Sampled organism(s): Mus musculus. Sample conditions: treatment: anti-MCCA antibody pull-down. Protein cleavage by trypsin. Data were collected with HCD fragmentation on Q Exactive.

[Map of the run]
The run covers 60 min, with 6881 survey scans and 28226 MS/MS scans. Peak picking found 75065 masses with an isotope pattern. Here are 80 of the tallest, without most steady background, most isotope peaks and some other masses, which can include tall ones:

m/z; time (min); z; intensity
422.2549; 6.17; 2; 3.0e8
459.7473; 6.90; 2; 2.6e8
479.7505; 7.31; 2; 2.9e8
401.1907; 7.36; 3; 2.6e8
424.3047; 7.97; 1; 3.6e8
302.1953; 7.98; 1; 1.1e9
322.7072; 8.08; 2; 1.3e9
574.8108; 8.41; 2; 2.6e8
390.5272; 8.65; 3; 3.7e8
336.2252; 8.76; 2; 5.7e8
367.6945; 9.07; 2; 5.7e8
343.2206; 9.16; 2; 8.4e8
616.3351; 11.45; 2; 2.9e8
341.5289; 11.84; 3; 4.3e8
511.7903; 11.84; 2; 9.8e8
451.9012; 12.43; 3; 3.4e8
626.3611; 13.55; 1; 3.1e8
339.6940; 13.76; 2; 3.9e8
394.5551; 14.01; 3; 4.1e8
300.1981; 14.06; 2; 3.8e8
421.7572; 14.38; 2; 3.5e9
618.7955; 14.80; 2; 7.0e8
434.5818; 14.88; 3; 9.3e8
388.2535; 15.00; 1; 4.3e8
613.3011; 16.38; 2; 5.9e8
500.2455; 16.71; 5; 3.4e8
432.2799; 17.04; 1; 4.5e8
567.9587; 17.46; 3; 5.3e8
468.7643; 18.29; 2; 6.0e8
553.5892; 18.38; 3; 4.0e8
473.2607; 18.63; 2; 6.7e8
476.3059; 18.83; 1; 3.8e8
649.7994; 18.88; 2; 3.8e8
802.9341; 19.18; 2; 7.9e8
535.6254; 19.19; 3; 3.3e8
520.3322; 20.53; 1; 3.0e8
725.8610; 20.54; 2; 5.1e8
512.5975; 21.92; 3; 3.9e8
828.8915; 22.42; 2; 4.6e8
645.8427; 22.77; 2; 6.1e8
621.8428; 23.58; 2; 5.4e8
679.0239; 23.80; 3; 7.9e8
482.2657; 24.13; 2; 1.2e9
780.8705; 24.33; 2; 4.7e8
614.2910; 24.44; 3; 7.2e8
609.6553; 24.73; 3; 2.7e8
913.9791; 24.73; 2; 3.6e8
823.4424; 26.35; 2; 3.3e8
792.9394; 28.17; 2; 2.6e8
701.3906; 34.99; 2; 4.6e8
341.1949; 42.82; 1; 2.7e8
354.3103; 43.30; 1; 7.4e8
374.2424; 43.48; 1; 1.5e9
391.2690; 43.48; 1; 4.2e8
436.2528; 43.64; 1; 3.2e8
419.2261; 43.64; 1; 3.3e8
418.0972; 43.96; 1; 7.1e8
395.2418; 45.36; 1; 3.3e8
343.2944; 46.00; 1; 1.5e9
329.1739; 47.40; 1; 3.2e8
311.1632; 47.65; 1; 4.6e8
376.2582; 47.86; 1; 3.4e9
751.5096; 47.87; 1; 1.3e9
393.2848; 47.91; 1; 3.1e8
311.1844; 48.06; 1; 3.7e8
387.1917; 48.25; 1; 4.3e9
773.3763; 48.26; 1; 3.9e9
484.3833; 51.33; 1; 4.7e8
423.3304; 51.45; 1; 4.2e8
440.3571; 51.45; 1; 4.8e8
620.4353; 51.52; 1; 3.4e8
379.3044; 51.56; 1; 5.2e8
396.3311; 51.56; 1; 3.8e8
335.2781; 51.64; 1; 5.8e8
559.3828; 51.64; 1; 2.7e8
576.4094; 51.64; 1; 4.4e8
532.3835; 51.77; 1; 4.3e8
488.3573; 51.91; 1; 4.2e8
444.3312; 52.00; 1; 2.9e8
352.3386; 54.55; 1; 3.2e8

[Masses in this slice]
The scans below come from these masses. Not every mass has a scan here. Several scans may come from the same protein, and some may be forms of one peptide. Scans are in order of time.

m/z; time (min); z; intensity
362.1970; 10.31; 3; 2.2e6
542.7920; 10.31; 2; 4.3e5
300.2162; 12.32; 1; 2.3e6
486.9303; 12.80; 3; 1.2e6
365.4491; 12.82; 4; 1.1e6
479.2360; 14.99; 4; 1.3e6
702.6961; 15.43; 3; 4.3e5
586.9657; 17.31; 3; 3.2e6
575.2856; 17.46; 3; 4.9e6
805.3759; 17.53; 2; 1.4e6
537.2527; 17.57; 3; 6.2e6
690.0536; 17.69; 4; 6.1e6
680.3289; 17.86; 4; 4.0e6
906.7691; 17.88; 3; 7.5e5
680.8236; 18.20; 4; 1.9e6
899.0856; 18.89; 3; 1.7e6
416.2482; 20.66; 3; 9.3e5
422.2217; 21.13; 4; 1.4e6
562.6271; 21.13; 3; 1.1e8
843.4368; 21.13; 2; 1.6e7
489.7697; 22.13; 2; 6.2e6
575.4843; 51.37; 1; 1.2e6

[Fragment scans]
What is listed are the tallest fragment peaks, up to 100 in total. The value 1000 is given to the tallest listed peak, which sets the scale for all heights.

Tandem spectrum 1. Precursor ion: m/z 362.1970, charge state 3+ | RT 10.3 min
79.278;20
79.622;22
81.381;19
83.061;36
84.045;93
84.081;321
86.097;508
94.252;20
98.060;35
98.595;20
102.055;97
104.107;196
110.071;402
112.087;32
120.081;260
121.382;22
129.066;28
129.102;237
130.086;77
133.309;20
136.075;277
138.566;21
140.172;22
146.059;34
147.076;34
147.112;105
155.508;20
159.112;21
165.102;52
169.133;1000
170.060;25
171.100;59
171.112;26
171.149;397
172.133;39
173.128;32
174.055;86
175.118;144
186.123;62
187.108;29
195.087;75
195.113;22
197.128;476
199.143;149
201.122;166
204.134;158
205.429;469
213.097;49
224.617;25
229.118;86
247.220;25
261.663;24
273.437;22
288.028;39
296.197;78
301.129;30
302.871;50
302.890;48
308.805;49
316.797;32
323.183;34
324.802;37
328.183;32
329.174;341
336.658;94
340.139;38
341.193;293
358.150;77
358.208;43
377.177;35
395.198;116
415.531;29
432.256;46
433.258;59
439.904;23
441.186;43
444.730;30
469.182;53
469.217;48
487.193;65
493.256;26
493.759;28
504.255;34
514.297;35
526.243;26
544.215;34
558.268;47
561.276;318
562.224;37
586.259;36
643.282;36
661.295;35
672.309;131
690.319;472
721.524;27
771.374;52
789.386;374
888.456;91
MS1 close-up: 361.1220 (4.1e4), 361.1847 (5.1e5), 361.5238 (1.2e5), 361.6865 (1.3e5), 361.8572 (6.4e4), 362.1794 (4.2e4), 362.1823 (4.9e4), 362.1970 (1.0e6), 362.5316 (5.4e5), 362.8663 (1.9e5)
Putative peptide: VPVVEGYHGK 99%
From: Methylcrotonoyl-CoA carboxylase subunit alpha, mitochondrial (Mccc1, Q99MR8)
Assignments: 84.045 Imm-E-H2O, 84.081 Imm-K-NH3, 102.055 Imm-E, 110.071 Imm-H, 129.102 y_1-H2O, 130.086 y_1-NH3, 136.075 Imm-Y, 147.112 y_1, 169.133 a_2, 171.100 y_3++, 171.149 internal VV-CO, 186.123 y_2-H2O, 187.108 y_2-NH3, 195.087 internal HG, 197.128 b_2, 199.143 internal VV, 201.122 internal VE-CO, 204.134 y_2, 229.118 internal VE, 296.197 b_3, 301.129 internal YH, 323.183 y_3-H2O, 328.183 internal VVE, 329.174 y_9+++, 336.658 y_6-H2O++, 341.193 y_3, 358.150 internal GYH, 395.198 y_7++, 444.730 y_8++, 487.193 internal EGYH, 493.256 y_9++, 493.759 y_9++ isotope, 504.255 y_4, 561.276 y_5, 672.309 y_6-H2O, 690.319 y_6, 771.374 y_7-H2O, 789.386 y_7, 888.456 y_8

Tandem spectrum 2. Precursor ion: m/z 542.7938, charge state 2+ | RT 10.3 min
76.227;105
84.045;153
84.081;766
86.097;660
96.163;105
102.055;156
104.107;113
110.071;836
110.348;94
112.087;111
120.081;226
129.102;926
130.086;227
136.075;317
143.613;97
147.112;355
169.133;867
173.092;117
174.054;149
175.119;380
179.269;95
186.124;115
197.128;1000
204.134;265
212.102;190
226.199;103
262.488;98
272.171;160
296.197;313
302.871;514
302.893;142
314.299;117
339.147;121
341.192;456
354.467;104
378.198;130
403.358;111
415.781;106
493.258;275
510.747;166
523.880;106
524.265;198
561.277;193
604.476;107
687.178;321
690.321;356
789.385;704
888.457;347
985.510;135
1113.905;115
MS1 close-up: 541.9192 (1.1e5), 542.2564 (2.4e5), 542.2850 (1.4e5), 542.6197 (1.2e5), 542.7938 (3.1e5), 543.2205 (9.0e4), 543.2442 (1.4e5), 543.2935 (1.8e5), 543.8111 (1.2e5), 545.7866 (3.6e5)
The same neutral mass as scan 1, in a different charge state and at about the same time. Recurring here: scan 1's y_1, y_2, y_3, y_5, y_6, y_7, y_8 and y_9++.
Putative peptide: VPVVEGYHGK 99%
From: Methylcrotonoyl-CoA carboxylase subunit alpha, mitochondrial (Mccc1, Q99MR8)
Assignments: 84.045 Imm-E-H2O, 84.081 Imm-K-NH3, 102.055 Imm-E, 110.071 Imm-H, 129.102 y_1-H2O, 130.086 y_1-NH3, 136.075 Imm-Y, 147.112 y_1, 169.133 a_2, 186.124 y_2-H2O, 197.128 b_2, 204.134 y_2, 296.197 b_3, 341.192 y_3, 493.258 y_9++, 561.277 y_5, 690.321 y_6, 789.385 y_7, 888.457 y_8, 985.510 y_9

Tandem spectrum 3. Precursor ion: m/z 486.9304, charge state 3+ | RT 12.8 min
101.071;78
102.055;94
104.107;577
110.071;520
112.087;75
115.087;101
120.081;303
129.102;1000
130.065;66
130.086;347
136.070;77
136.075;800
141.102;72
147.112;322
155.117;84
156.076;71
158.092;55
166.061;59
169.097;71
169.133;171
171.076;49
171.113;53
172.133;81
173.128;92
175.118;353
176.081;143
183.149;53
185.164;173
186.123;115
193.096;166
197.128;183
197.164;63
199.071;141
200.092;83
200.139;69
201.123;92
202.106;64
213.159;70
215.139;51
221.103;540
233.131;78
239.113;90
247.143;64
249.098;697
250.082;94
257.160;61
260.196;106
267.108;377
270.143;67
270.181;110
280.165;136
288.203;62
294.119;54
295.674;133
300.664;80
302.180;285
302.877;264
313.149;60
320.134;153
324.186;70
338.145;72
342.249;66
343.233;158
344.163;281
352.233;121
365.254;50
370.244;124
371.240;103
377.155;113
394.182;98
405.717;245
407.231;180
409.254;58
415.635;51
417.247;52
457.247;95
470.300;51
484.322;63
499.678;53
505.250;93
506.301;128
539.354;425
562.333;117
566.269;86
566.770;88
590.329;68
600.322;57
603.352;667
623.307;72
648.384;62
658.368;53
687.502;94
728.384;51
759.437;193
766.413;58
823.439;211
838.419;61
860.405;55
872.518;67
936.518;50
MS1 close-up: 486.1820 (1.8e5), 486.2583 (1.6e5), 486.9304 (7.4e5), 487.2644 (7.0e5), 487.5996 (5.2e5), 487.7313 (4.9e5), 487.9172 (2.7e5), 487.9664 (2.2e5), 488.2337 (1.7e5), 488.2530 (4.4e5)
Putative peptide: EHAGKIGYPVM(ox)IK 99%
From: Methylcrotonoyl-CoA carboxylase subunit alpha, mitochondrial (Mccc1, Q99MR8)
Assignments: 102.055 a_1, 110.071 Imm-H, 129.102 y_1-H2O, 130.086 y_1-NH3, 136.075 Imm-Y, 147.112 y_1, 239.113 a_2, 249.098 b_2-H2O, 257.160 internal AGK, 260.196 y_2, 267.108 b_2, 270.181 y_5-CH4SO++, 302.180 y_5++, 320.134 b_3-H2O, 338.145 b_3, 343.233 y_3-CH4SO, 344.163 internal PVM(ox), 370.244 internal AGKI, 377.155 b_4-H2O, 407.231 y_3, 457.247 internal PVM(ox)I, 505.250 b_5-H2O, 506.301 y_4, 539.354 y_5-CH4SO, 603.352 y_5, 759.437 y_7-CH4SO, 766.413 y_6, 823.439 y_7, 838.419 b_8-H2O, 872.518 y_8-CH4SO, 936.518 y_8

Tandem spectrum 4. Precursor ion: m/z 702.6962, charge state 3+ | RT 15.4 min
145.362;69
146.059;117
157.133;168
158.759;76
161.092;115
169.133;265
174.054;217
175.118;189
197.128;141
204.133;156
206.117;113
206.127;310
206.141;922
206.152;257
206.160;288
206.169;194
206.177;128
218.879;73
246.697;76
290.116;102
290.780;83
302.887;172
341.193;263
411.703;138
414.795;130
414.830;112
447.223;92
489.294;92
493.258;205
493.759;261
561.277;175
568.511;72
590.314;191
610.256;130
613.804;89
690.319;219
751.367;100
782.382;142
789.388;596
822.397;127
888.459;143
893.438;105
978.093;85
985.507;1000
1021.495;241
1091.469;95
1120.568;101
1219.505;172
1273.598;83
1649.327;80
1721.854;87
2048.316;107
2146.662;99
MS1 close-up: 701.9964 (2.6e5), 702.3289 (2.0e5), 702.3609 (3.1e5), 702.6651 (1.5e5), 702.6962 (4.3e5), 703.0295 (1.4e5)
Putative peptide: STSKSIM(ox)AAAGVPVVEGYHGK as its M+1 isotope 99%
From: Methylcrotonoyl-CoA carboxylase subunit alpha, mitochondrial (Mccc1, Q99MR8)
Assignments: 161.092 a_2, 204.133 y_2, 290.116 internal M(ox)AA, 341.193 y_3, 411.703 b_8++, 447.223 b_9++, 493.258 y_9++, 493.759 y_9++ isotope, 561.277 y_5, 690.319 y_6, 751.367 b_7, 789.388 y_7, 822.397 b_8, 888.459 y_8, 893.438 b_9, 985.507 y_9, 1021.495 b_11, 1120.568 b_12

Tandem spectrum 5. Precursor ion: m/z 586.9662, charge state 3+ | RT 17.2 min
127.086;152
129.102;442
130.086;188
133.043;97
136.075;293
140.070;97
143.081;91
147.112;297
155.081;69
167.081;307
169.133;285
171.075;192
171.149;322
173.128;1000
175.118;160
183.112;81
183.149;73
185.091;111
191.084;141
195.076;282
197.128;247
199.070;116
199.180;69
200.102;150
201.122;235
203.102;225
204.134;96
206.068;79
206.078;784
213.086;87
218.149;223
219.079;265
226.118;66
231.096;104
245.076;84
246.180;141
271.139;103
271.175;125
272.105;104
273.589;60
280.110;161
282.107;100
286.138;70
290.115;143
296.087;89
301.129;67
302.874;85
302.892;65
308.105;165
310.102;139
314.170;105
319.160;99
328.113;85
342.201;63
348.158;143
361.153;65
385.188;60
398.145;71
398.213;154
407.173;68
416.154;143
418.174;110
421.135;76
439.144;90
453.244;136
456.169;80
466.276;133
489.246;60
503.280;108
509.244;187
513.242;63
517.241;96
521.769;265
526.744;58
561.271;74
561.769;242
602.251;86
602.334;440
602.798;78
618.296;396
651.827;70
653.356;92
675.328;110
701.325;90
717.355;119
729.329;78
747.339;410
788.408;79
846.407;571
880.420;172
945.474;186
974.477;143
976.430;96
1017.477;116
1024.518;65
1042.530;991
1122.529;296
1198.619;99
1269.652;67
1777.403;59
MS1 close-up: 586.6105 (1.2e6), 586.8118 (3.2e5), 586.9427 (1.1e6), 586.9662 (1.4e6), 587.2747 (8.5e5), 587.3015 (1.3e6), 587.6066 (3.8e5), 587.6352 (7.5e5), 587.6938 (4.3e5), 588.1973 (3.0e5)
Putative peptide: SIM(ox)AAAGVPVVEGYH(cam)GK 90%
From: Methylcrotonoyl-CoA carboxylase subunit alpha, mitochondrial (Mccc1, Q99MR8)
Assignments: 129.102 y_1-H2O, 130.086 y_1-NH3, 136.075 Imm-Y, 147.112 y_1, 173.128 a_2, 183.112 b_2-H2O, 200.102 internal AAG, 201.122 b_2, 204.134 y_2, 271.139 internal AAAG, 286.138 internal VEG, 290.115 internal M(ox)AA, 348.158 b_3, 361.153 internal M(ox)AAA, 398.213 y_3, 521.769 y_9++, 561.271 b_6, 618.296 b_7, 653.356 b_8-CH4SO, 717.355 b_8, 729.329 y_6-H2O, 747.339 y_6, 846.407 y_7, 945.474 y_8, 1024.518 y_9-H2O, 1042.530 y_9, 1198.619 b_13, 1269.652 y_12

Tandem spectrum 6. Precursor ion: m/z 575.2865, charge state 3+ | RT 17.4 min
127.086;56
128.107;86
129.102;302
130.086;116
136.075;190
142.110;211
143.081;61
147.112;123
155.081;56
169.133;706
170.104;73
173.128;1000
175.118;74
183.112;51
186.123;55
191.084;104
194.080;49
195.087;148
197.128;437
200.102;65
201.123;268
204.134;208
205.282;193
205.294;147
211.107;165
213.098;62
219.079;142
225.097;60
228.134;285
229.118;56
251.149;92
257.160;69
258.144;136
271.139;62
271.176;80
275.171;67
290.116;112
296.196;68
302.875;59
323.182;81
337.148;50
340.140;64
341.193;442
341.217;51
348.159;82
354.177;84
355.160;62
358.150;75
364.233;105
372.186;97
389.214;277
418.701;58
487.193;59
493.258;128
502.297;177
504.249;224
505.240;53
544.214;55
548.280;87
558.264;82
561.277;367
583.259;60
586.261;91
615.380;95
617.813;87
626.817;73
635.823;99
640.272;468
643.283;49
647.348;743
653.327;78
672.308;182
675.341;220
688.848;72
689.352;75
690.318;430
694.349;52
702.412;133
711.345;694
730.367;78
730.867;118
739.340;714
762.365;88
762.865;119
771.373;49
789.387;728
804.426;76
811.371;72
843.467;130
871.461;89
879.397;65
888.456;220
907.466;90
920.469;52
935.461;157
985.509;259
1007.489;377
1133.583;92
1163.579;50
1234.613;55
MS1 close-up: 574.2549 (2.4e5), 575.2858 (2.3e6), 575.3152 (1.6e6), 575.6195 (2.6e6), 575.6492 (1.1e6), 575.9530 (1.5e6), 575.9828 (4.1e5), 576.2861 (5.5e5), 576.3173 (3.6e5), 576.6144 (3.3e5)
Putative peptide: not identified

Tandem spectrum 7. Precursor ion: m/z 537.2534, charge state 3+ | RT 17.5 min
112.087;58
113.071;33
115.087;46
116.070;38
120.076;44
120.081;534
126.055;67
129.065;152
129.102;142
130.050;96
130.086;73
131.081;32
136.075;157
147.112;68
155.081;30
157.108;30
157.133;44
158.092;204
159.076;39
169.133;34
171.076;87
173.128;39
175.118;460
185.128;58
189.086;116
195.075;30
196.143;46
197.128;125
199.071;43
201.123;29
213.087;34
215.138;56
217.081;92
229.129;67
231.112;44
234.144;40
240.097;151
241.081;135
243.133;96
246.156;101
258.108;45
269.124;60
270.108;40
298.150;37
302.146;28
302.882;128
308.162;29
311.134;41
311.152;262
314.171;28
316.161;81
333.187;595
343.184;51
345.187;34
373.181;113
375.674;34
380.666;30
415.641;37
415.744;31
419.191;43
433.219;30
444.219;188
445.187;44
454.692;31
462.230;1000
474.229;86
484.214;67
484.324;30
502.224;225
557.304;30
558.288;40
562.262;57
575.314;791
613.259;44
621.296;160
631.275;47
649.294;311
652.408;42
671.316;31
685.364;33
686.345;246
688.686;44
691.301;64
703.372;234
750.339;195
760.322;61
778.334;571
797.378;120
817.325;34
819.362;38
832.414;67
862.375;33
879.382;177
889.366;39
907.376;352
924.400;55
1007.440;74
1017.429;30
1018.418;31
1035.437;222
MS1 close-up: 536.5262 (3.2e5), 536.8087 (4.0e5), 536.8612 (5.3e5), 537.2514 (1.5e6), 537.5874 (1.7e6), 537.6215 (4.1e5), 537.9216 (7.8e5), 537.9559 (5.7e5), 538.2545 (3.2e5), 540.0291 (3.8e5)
Putative peptide: SEREFQ(deam)EQLESAR 98%
From: Methylcrotonoyl-CoA carboxylase subunit alpha, mitochondrial (Mccc1, Q99MR8)
Assignments: 112.087 Imm-R-NH3, 120.081 Imm-F, 131.081 internal SA-CO, 157.108 y_1-H2O, 158.092 y_1-NH3, 159.076 internal SA, 175.118 y_1, 189.086 a_2, 199.071 b_2-H2O, 215.138 internal LE-CO, 217.081 b_2, 229.129 y_2-NH3, 240.097 internal EQ-H2O, 243.133 internal LE, 246.156 y_2, 258.108 internal EQ, 316.161 y_3-NH3, 333.187 y_3, 343.184 y_6-H2O++, 345.187 a_3, 373.181 b_3, 380.666 b_6-H2O++, 433.219 internal REF, 444.219 y_4-H2O, 445.187 b_7-H2O++, 462.230 y_4, 474.229 a_4, 484.214 b_4-H2O, 502.224 b_4, 557.304 y_5-H2O, 558.288 y_5-NH3, 562.262 internal EREF, 575.314 y_5, 621.296 a_5, 631.275 b_5-H2O, 649.294 b_5, 685.364 y_6-H2O, 686.345 y_6-NH3, 703.372 y_6, 750.339 a_6, 760.322 b_6-H2O, 778.334 b_6, 832.414 y_7, 879.382 a_7, 889.366 b_7-H2O, 907.376 b_7, 1007.440 a_8, 1017.429 b_8-H2O, 1018.418 b_8-NH3, 1035.437 b_8

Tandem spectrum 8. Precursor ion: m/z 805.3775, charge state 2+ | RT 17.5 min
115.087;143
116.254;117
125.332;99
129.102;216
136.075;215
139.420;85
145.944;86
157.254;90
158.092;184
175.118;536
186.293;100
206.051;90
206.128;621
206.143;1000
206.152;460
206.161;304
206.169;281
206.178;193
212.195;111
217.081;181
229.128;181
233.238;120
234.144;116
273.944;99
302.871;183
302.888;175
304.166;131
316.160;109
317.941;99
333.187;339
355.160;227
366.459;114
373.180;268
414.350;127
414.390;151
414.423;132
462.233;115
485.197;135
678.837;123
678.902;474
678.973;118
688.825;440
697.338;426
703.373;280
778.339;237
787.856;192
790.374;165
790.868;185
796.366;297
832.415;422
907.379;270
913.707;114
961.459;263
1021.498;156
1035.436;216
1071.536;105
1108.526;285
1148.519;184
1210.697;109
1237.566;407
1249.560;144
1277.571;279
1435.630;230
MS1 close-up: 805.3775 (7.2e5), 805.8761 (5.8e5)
Same neutral mass as scan 7, at another charge and at about the same time. Shared peaks include that scan's b_6, b_7, b_8, y_1, y_3, y_4, y_6 and y_7.
Putative peptide: SEREFQ(deam)EQLESAR 99%
From: Methylcrotonoyl-CoA carboxylase subunit alpha, mitochondrial (Mccc1, Q99MR8)
Assignments: 158.092 y_1-NH3, 175.118 y_1, 217.081 b_2, 229.128 y_2-NH3, 316.160 y_3-NH3, 333.187 y_3, 373.180 b_3, 462.233 y_4, 485.197 b_4-NH3, 688.825 y_11-NH3++, 697.338 y_11++, 703.373 y_6, 778.339 b_6, 796.366 parent-H2O++, 832.415 y_7, 907.379 b_7, 961.459 y_8, 1035.436 b_8, 1108.526 y_9, 1148.519 b_9, 1237.566 y_10, 1249.560 a_10, 1277.571 b_10, 1435.630 b_12

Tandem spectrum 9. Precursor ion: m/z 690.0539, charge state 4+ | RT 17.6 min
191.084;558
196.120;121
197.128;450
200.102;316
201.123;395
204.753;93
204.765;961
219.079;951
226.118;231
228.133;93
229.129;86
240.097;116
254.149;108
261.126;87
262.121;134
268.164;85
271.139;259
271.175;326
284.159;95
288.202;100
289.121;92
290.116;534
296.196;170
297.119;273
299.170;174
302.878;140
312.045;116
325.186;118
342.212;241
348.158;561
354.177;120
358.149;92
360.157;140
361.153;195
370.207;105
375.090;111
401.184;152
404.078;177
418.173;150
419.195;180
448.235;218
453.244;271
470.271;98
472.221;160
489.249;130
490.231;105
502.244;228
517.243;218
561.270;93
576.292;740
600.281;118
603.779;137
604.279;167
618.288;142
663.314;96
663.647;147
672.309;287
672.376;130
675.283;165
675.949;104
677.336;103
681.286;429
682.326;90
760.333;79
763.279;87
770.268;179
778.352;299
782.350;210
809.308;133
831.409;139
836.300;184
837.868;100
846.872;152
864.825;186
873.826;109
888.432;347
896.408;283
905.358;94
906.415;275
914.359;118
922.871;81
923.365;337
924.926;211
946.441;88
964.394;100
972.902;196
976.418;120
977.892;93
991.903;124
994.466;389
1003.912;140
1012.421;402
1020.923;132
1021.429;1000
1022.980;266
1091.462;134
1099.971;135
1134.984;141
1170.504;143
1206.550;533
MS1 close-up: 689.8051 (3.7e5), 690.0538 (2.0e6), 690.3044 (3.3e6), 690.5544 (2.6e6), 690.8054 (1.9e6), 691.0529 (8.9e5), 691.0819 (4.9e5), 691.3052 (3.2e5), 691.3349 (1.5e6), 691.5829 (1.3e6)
Putative peptide: unidentified

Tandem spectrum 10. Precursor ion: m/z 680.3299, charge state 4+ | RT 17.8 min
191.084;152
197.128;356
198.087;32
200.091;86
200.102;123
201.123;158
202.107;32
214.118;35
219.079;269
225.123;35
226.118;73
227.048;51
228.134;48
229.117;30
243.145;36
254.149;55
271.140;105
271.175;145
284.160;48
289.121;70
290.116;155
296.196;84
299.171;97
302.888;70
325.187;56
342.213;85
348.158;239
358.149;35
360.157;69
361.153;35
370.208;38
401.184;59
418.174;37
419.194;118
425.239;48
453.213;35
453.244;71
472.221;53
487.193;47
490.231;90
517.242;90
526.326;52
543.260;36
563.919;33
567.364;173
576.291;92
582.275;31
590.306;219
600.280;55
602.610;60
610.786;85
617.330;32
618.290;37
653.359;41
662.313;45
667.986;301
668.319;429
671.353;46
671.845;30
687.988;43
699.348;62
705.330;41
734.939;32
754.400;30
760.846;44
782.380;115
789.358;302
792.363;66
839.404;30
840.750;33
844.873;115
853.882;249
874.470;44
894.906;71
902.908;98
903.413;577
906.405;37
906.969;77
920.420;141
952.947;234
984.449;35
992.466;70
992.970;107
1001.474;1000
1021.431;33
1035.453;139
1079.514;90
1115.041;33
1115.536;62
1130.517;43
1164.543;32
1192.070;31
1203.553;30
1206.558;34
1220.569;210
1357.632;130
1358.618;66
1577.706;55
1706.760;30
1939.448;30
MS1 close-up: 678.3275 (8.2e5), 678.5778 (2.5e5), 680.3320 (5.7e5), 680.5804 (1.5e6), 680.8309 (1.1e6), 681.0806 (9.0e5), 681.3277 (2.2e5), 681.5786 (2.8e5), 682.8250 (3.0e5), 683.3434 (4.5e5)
Against scan 5, the neutral mass is about 959.41 Da heavier. Shared peaks include that scan's b_2, b_3 and b_7. Shifted by that mass, divided by the ion's charge: scan 5's y_3 to 1357.632 (y_11 here), y_6 to 1706.760 (y_14 here), y_9++ to 1001.474 (y_17++ here).
Putative peptide: SIM(ox)AAAGVPVVEGYHGKDQSDQC(pam)LR 65%
From: Methylcrotonoyl-CoA carboxylase subunit alpha, mitochondrial (Mccc1, Q99MR8), if the peptide is right
Assignments: 191.084 internal M(ox)A-CO, 197.128 internal VP, 200.102 internal AAG, 201.123 b_2, 214.118 internal AAA, 219.079 internal M(ox)A, 228.134 internal AGV, 229.117 internal VE, 254.149 internal GVP, 271.140 internal AAAG, 271.175 y_2-NH3, 284.160 b_3-CH4SO, 290.116 internal M(ox)AA, 296.196 internal VPV, 299.171 internal AAGV, 325.187 internal AGVP, 348.158 b_3, 358.149 internal GYH, 361.153 internal M(ox)AAA, 401.184 b_4-H2O, 419.194 b_4, 425.239 internal PVVE, 453.213 y_11+++, 472.221 b_5-H2O, 487.193 internal EGYH, 490.231 b_5, 543.260 b_6-H2O, 582.275 y_9++, 590.306 y_4, 600.280 b_7-H2O, 602.610 y_15+++, 610.786 y_10++, 618.290 b_7, 653.359 b_8-CH4SO, 667.986 y_17+++, 668.319 y_17+++ isotope, 699.348 b_8-H2O, 705.330 y_5, 760.846 y_12++, 789.358 y_13++, 792.363 y_6, 844.873 y_14-H2O++, 853.882 y_14++, 894.906 y_15-NH3++, 903.413 y_15++, 920.420 y_7, 952.947 y_16++, 992.466 y_17-H2O++, 992.970 y_17-NH3++, 1001.474 y_17++, 1035.453 y_8, 1079.514 y_19++, 1115.041 y_20++, 1115.536 y_20++ isotope, 1220.569 y_10, 1357.632 y_11, 1577.706 y_13, 1706.760 y_14

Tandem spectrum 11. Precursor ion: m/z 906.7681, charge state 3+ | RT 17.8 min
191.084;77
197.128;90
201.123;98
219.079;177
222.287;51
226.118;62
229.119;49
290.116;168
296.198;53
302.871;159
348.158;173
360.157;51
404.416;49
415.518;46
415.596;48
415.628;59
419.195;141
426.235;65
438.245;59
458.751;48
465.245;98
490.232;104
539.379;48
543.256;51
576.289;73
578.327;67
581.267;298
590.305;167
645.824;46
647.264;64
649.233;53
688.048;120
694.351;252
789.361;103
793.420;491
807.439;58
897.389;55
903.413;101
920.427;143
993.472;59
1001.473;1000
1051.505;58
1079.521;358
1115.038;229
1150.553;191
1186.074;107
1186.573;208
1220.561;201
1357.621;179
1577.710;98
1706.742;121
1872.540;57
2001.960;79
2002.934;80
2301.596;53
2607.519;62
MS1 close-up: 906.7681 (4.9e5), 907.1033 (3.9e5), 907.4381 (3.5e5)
Compared with scan 5, the neutral mass is about 959.41 Da heavier. The peaks in common include that scan's b_2 and b_3. Shifted by that mass, divided by the ion's charge: scan 5's y_3 to 1357.621 (y_11 here), y_6 to 1706.742 (y_14 here), y_9 to 2001.960 (y_17 here), y_9++ to 1001.473 (y_17++ here).
Putative peptide: SIM(ox)AAAGVPVVEGYHGKDQSD(me)QC(cam)LR 60%; or SIM(ox)AAAGVPVVEGYHGKDQSDQC(cam)LR(me) 25%
From: Methylcrotonoyl-CoA carboxylase subunit alpha, mitochondrial (Mccc1, Q99MR8)
Assignments, assuming the first: 191.084 internal M(ox)A-CO, 197.128 internal VP, 201.123 b_2, 219.079 internal M(ox)A, 229.119 internal VE, 290.116 internal M(ox)AA, 296.198 internal VPV, 348.158 b_3, 419.195 b_4, 426.235 b_5-CH4SO, 490.232 b_5, 543.256 b_6-H2O, 576.289 y_4, 789.361 y_13++, 903.413 y_15++, 920.427 y_7, 1001.473 y_17++, 1079.521 y_19++, 1115.038 y_20++, 1150.553 y_21++, 1186.074 y_22++, 1186.573 y_22++ isotope, 1220.561 y_10, 1357.621 y_11, 1577.710 y_13, 1706.742 y_14, 2001.960 y_17

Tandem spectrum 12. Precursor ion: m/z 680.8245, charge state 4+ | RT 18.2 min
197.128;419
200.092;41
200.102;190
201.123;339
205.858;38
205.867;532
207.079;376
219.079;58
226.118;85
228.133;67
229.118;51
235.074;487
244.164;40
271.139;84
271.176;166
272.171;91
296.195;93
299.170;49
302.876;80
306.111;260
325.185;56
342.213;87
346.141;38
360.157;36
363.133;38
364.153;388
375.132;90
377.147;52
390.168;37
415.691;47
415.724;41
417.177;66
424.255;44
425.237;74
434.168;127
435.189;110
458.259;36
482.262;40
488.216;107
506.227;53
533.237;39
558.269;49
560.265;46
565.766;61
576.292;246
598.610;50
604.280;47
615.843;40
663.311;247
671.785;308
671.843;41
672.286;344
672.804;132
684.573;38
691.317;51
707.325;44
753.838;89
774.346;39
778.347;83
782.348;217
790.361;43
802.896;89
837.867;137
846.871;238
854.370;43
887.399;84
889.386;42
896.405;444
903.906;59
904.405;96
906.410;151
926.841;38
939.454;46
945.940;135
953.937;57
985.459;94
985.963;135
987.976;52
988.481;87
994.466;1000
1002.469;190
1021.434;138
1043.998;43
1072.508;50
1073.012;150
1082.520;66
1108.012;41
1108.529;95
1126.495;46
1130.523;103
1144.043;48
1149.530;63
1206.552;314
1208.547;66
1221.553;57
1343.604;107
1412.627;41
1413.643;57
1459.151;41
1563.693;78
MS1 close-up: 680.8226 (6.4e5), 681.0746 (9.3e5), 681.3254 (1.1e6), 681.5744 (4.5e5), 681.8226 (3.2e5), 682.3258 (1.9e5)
Putative peptide: SIM(diox)AAAGVPVVEGYHGKDQSDQC(cam)LR 90%
From: Methylcrotonoyl-CoA carboxylase subunit alpha, mitochondrial (Mccc1, Q99MR8)
Assignments: 197.128 internal VP, 200.102 internal AAG, 201.123 b_2, 207.079 internal M(diox)A-CO, 228.133 internal AGV, 229.118 internal VE, 235.074 internal M(diox)A, 271.139 internal AAAG, 271.176 y_2-NH3, 296.195 internal VPV, 299.170 internal AAGV, 306.111 internal M(diox)AA, 325.185 internal AGVP, 346.141 b_3-H2O, 364.153 b_3, 377.147 internal M(diox)AAA, 417.177 b_4-H2O, 425.237 internal PVVE, 435.189 b_4, 482.262 internal PVVEG, 488.216 b_5-H2O, 506.227 b_5, 576.292 y_4, 663.311 y_17+++, 691.317 y_5, 753.838 y_12++, 778.347 y_6, 782.348 y_13++, 837.867 y_14-H2O++, 846.871 y_14++, 887.399 y_15-H2O++, 889.386 y_7-NH3, 896.405 y_15++, 906.410 y_7, 945.940 y_16++, 985.459 y_17-H2O++, 985.963 y_17-H2O++ isotope, 994.466 y_17++, 1021.434 y_8, 1043.998 y_18++, 1072.508 y_19++, 1149.530 y_9, 1206.552 y_10, 1343.604 y_11, 1563.693 y_13

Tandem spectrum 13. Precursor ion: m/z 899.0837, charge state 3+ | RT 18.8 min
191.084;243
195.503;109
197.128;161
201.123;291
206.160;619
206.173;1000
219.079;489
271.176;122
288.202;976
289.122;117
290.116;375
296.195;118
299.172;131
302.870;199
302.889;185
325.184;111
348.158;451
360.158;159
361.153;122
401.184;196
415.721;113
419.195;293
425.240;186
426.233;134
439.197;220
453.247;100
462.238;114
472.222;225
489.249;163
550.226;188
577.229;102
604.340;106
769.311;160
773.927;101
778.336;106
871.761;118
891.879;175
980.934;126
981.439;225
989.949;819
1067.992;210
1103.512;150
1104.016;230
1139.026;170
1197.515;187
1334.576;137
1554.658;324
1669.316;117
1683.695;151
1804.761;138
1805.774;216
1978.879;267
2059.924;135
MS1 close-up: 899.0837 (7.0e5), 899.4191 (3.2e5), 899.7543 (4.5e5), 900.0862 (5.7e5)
Against scan 5, this peptide measures about 936.35 Da heavier. Recurring here: that scan's b_2 and b_3. Moved by the same mass, divided by the ion's charge: scan 5's y_3 to 1334.576 (y_11 here), y_6 to 1683.695 (y_14 here), y_9 to 1978.879 (y_17 here), y_9++ to 989.949 (y_17++ here).
Putative peptide: SIM(ox)AAAGVPVVEGYHGKDQSDQC(triox)LR 90%
From: Methylcrotonoyl-CoA carboxylase subunit alpha, mitochondrial (Mccc1, Q99MR8)
Assignments: 191.084 internal M(ox)A-CO, 197.128 internal VP, 201.123 b_2, 219.079 internal M(ox)A, 271.176 y_2-NH3, 288.202 y_2, 290.116 internal M(ox)AA, 296.195 internal VPV, 299.172 internal AAGV, 325.184 internal AGVP, 348.158 b_3, 361.153 internal M(ox)AAA, 401.184 b_4-H2O, 419.195 b_4, 425.240 internal PVVE, 426.233 b_5-CH4SO, 439.197 y_3, 472.222 b_5-H2O, 550.226 y_4-NH3, 769.311 y_6, 891.879 y_15++, 980.934 y_17-H2O++, 981.439 y_17-NH3++, 989.949 y_17++, 1067.992 y_19++, 1103.512 y_20++, 1104.016 y_20++ isotope, 1139.026 y_21++, 1197.515 y_10, 1334.576 y_11, 1554.658 y_13, 1683.695 y_14, 1978.879 y_17, 2059.924 y_18-H2O

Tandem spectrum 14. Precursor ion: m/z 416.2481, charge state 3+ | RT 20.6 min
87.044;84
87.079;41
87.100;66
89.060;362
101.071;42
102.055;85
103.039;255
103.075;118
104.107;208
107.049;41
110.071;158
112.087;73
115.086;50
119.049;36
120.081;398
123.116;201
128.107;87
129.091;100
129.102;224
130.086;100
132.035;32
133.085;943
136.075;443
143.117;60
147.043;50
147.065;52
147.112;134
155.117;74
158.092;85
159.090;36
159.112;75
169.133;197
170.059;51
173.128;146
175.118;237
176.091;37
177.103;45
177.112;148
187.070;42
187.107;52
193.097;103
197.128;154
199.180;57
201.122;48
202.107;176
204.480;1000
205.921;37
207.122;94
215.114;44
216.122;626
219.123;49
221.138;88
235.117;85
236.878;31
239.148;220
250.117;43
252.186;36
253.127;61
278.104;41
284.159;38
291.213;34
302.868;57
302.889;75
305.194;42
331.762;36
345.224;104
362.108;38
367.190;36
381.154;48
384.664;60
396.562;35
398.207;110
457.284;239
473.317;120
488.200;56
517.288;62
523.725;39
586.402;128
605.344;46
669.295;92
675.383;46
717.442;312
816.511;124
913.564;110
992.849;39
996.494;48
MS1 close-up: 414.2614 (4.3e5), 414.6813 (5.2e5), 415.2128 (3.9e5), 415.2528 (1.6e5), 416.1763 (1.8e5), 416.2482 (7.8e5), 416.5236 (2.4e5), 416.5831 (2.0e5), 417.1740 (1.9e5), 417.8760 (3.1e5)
Putative peptide: IGYPVMIKAVR 99%
From: Methylcrotonoyl-CoA carboxylase subunit alpha, mitochondrial (Mccc1, Q99MR8)
Assignments: 112.087 Imm-R-NH3, 136.075 Imm-Y, 143.117 a_2, 158.092 y_1-NH3, 175.118 y_1, 305.194 y_8+++, 345.224 y_3, 457.284 y_8++, 473.317 y_4, 586.402 y_5, 717.442 y_6, 816.511 y_7, 913.564 y_8

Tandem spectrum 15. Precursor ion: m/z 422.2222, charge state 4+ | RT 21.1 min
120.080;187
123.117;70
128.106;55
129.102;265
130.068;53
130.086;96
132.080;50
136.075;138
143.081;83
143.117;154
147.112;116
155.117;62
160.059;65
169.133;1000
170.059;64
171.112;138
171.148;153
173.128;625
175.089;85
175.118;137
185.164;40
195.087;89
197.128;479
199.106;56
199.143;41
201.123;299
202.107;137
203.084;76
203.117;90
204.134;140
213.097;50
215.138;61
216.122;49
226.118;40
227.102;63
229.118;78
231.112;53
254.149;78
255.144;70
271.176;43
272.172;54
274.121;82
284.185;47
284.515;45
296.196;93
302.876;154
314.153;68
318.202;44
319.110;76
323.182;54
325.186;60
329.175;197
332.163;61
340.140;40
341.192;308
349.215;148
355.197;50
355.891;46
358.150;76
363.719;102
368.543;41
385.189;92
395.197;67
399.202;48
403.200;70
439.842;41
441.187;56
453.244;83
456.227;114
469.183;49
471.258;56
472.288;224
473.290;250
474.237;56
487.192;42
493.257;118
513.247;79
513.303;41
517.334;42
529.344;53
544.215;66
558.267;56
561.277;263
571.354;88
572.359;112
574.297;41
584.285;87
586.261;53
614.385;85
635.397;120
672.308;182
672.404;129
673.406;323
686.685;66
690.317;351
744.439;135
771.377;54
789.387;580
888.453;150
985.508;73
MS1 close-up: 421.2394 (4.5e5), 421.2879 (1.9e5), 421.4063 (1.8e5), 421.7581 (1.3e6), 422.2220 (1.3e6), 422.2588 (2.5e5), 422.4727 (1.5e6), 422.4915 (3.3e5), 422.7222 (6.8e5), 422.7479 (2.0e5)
Against scan 5, this peptide measures about 73.02 Da lighter. Shared peaks include that scan's b_2, y_1 and y_2.
Putative peptide: SIMAAAGVPVVEGYHGK 99%
From: Methylcrotonoyl-CoA carboxylase subunit alpha, mitochondrial (Mccc1, Q99MR8)
Assignments: 129.102 y_1-H2O, 130.086 y_1-NH3, 136.075 Imm-Y, 147.112 y_1, 173.128 a_2, 201.123 b_2, 204.134 y_2, 254.149 internal GVP, 274.121 internal MAA, 296.196 internal VPV, 314.153 b_3-H2O, 323.182 y_3-H2O, 325.186 internal AGVP, 329.175 y_9+++, 332.163 b_3, 341.192 y_3, 358.150 internal GYH, 385.189 b_4-H2O, 395.197 y_7++, 403.200 b_4, 456.227 b_5-H2O, 474.237 b_5, 487.192 internal EGYH, 493.257 y_9++, 561.277 y_5, 584.285 b_7-H2O, 672.308 y_6-H2O, 690.317 y_6, 771.377 y_7-H2O, 789.387 y_7, 888.453 y_8, 985.508 y_9

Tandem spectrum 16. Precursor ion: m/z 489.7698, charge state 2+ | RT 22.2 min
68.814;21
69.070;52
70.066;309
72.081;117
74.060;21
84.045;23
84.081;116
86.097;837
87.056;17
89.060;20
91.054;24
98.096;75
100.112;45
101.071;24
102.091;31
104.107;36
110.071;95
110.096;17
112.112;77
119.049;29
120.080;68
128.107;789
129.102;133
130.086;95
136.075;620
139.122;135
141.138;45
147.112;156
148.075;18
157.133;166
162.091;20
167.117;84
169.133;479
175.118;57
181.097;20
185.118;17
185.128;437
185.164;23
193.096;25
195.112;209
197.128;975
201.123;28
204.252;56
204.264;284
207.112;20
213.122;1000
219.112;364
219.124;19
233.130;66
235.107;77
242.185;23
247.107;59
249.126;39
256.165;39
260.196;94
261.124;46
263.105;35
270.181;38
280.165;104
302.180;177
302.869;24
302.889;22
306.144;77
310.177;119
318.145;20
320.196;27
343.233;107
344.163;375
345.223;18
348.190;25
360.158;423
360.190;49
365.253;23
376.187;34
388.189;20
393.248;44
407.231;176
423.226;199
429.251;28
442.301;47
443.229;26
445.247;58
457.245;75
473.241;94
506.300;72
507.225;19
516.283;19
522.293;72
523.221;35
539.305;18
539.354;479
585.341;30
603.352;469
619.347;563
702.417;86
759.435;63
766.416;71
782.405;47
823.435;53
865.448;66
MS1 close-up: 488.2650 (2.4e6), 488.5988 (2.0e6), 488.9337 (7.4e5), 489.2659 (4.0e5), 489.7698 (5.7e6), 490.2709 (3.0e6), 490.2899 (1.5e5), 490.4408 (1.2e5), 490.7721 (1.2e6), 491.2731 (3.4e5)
Against scan 3, this peptide measures about 480.24 Da lighter. Recurring here: scan 3's y_1, y_2, y_3, y_4, y_5, y_5++, y_6 and y_7.
Putative peptide: (ac)-IGYPVM(ox)IK 85%
From: Methylcrotonoyl-CoA carboxylase subunit alpha, mitochondrial (Mccc1, Q99MR8) (or a close relative)
Assignments: 70.066 Imm-P, 72.081 Imm-V, 84.081 Imm-K-NH3, 86.097 Imm-L/I, 128.107 a_1, 129.102 y_1-H2O, 130.086 y_1-NH3, 136.075 Imm-Y, 147.112 y_1, 169.133 internal PV-CO, 185.128 a_2, 195.112 b_2-H2O, 197.128 internal PV, 213.122 b_2, 233.130 internal YP-CO, 242.185 y_2-H2O, 260.196 y_2, 261.124 internal YP, 270.181 y_5-CH4SO++, 302.180 y_5++, 318.145 internal GYP, 343.233 y_3-CH4SO, 344.163 internal PVM(ox), 348.190 a_3, 360.190 internal YPV, 376.187 b_3, 407.231 y_3, 442.301 y_4-CH4SO, 457.245 internal PVM(ox)I, 473.241 b_4, 506.300 y_4, 507.225 internal YPVM(ox), 539.354 y_5-CH4SO, 603.352 y_5, 702.417 y_6-CH4SO, 759.435 y_7-CH4SO, 766.416 y_6, 823.435 y_7

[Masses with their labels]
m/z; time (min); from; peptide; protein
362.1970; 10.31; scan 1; VPVVEGYHGK; Mccc1
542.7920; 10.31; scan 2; VPVVEGYHGK; Mccc1
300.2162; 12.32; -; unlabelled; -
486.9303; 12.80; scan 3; EHAGKIGYPVM(ox)IK; Mccc1
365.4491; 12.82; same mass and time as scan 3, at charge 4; EHAGKIGYPVM(ox)IK; Mccc1
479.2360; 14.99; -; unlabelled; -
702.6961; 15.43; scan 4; STSKSIM(ox)AAAGVPVVEGYHGK as its M+1 isotope; Mccc1
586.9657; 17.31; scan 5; SIM(ox)AAAGVPVVEGYH(cam)GK; Mccc1
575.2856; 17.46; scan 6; unlabelled; -
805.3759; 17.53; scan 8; SEREFQ(deam)EQLESAR; Mccc1
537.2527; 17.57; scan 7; SEREFQ(deam)EQLESAR; Mccc1
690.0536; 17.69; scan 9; unlabelled; -
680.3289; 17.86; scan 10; SIM(ox)AAAGVPVVEGYHGKDQSDQC(pam)LR (uncertain); Mccc1, if the peptide is right
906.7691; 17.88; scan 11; SIM(ox)AAAGVPVVEGYHGKDQSD(me)QC(cam)LR (site uncertain); Mccc1
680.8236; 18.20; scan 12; SIM(diox)AAAGVPVVEGYHGKDQSDQC(cam)LR; Mccc1
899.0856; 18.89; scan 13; SIM(ox)AAAGVPVVEGYHGKDQSDQC(triox)LR; Mccc1
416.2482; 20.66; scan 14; IGYPVMIKAVR; Mccc1
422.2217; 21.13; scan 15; SIMAAAGVPVVEGYHGK; Mccc1
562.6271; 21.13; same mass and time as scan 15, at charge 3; SIMAAAGVPVVEGYHGK; Mccc1
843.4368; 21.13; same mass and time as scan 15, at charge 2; SIMAAAGVPVVEGYHGK; Mccc1
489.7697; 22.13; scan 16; (ac)-IGYPVM(ox)IK; Mccc1 (or a close relative)
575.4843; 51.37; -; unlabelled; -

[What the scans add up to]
- Scans 1, 2, 3, 4, 5, 7, 8, 11, 12, 13, 14, 15 and 16: 8 peptides of Methylcrotonoyl-CoA carboxylase subunit alpha, mitochondrial (Mccc1, Q99MR8). These scans cover residues 160-204 and 216-228 of its 717 residues. 1 of the peptides could also come from a close relative. Scan 10 may belong here too.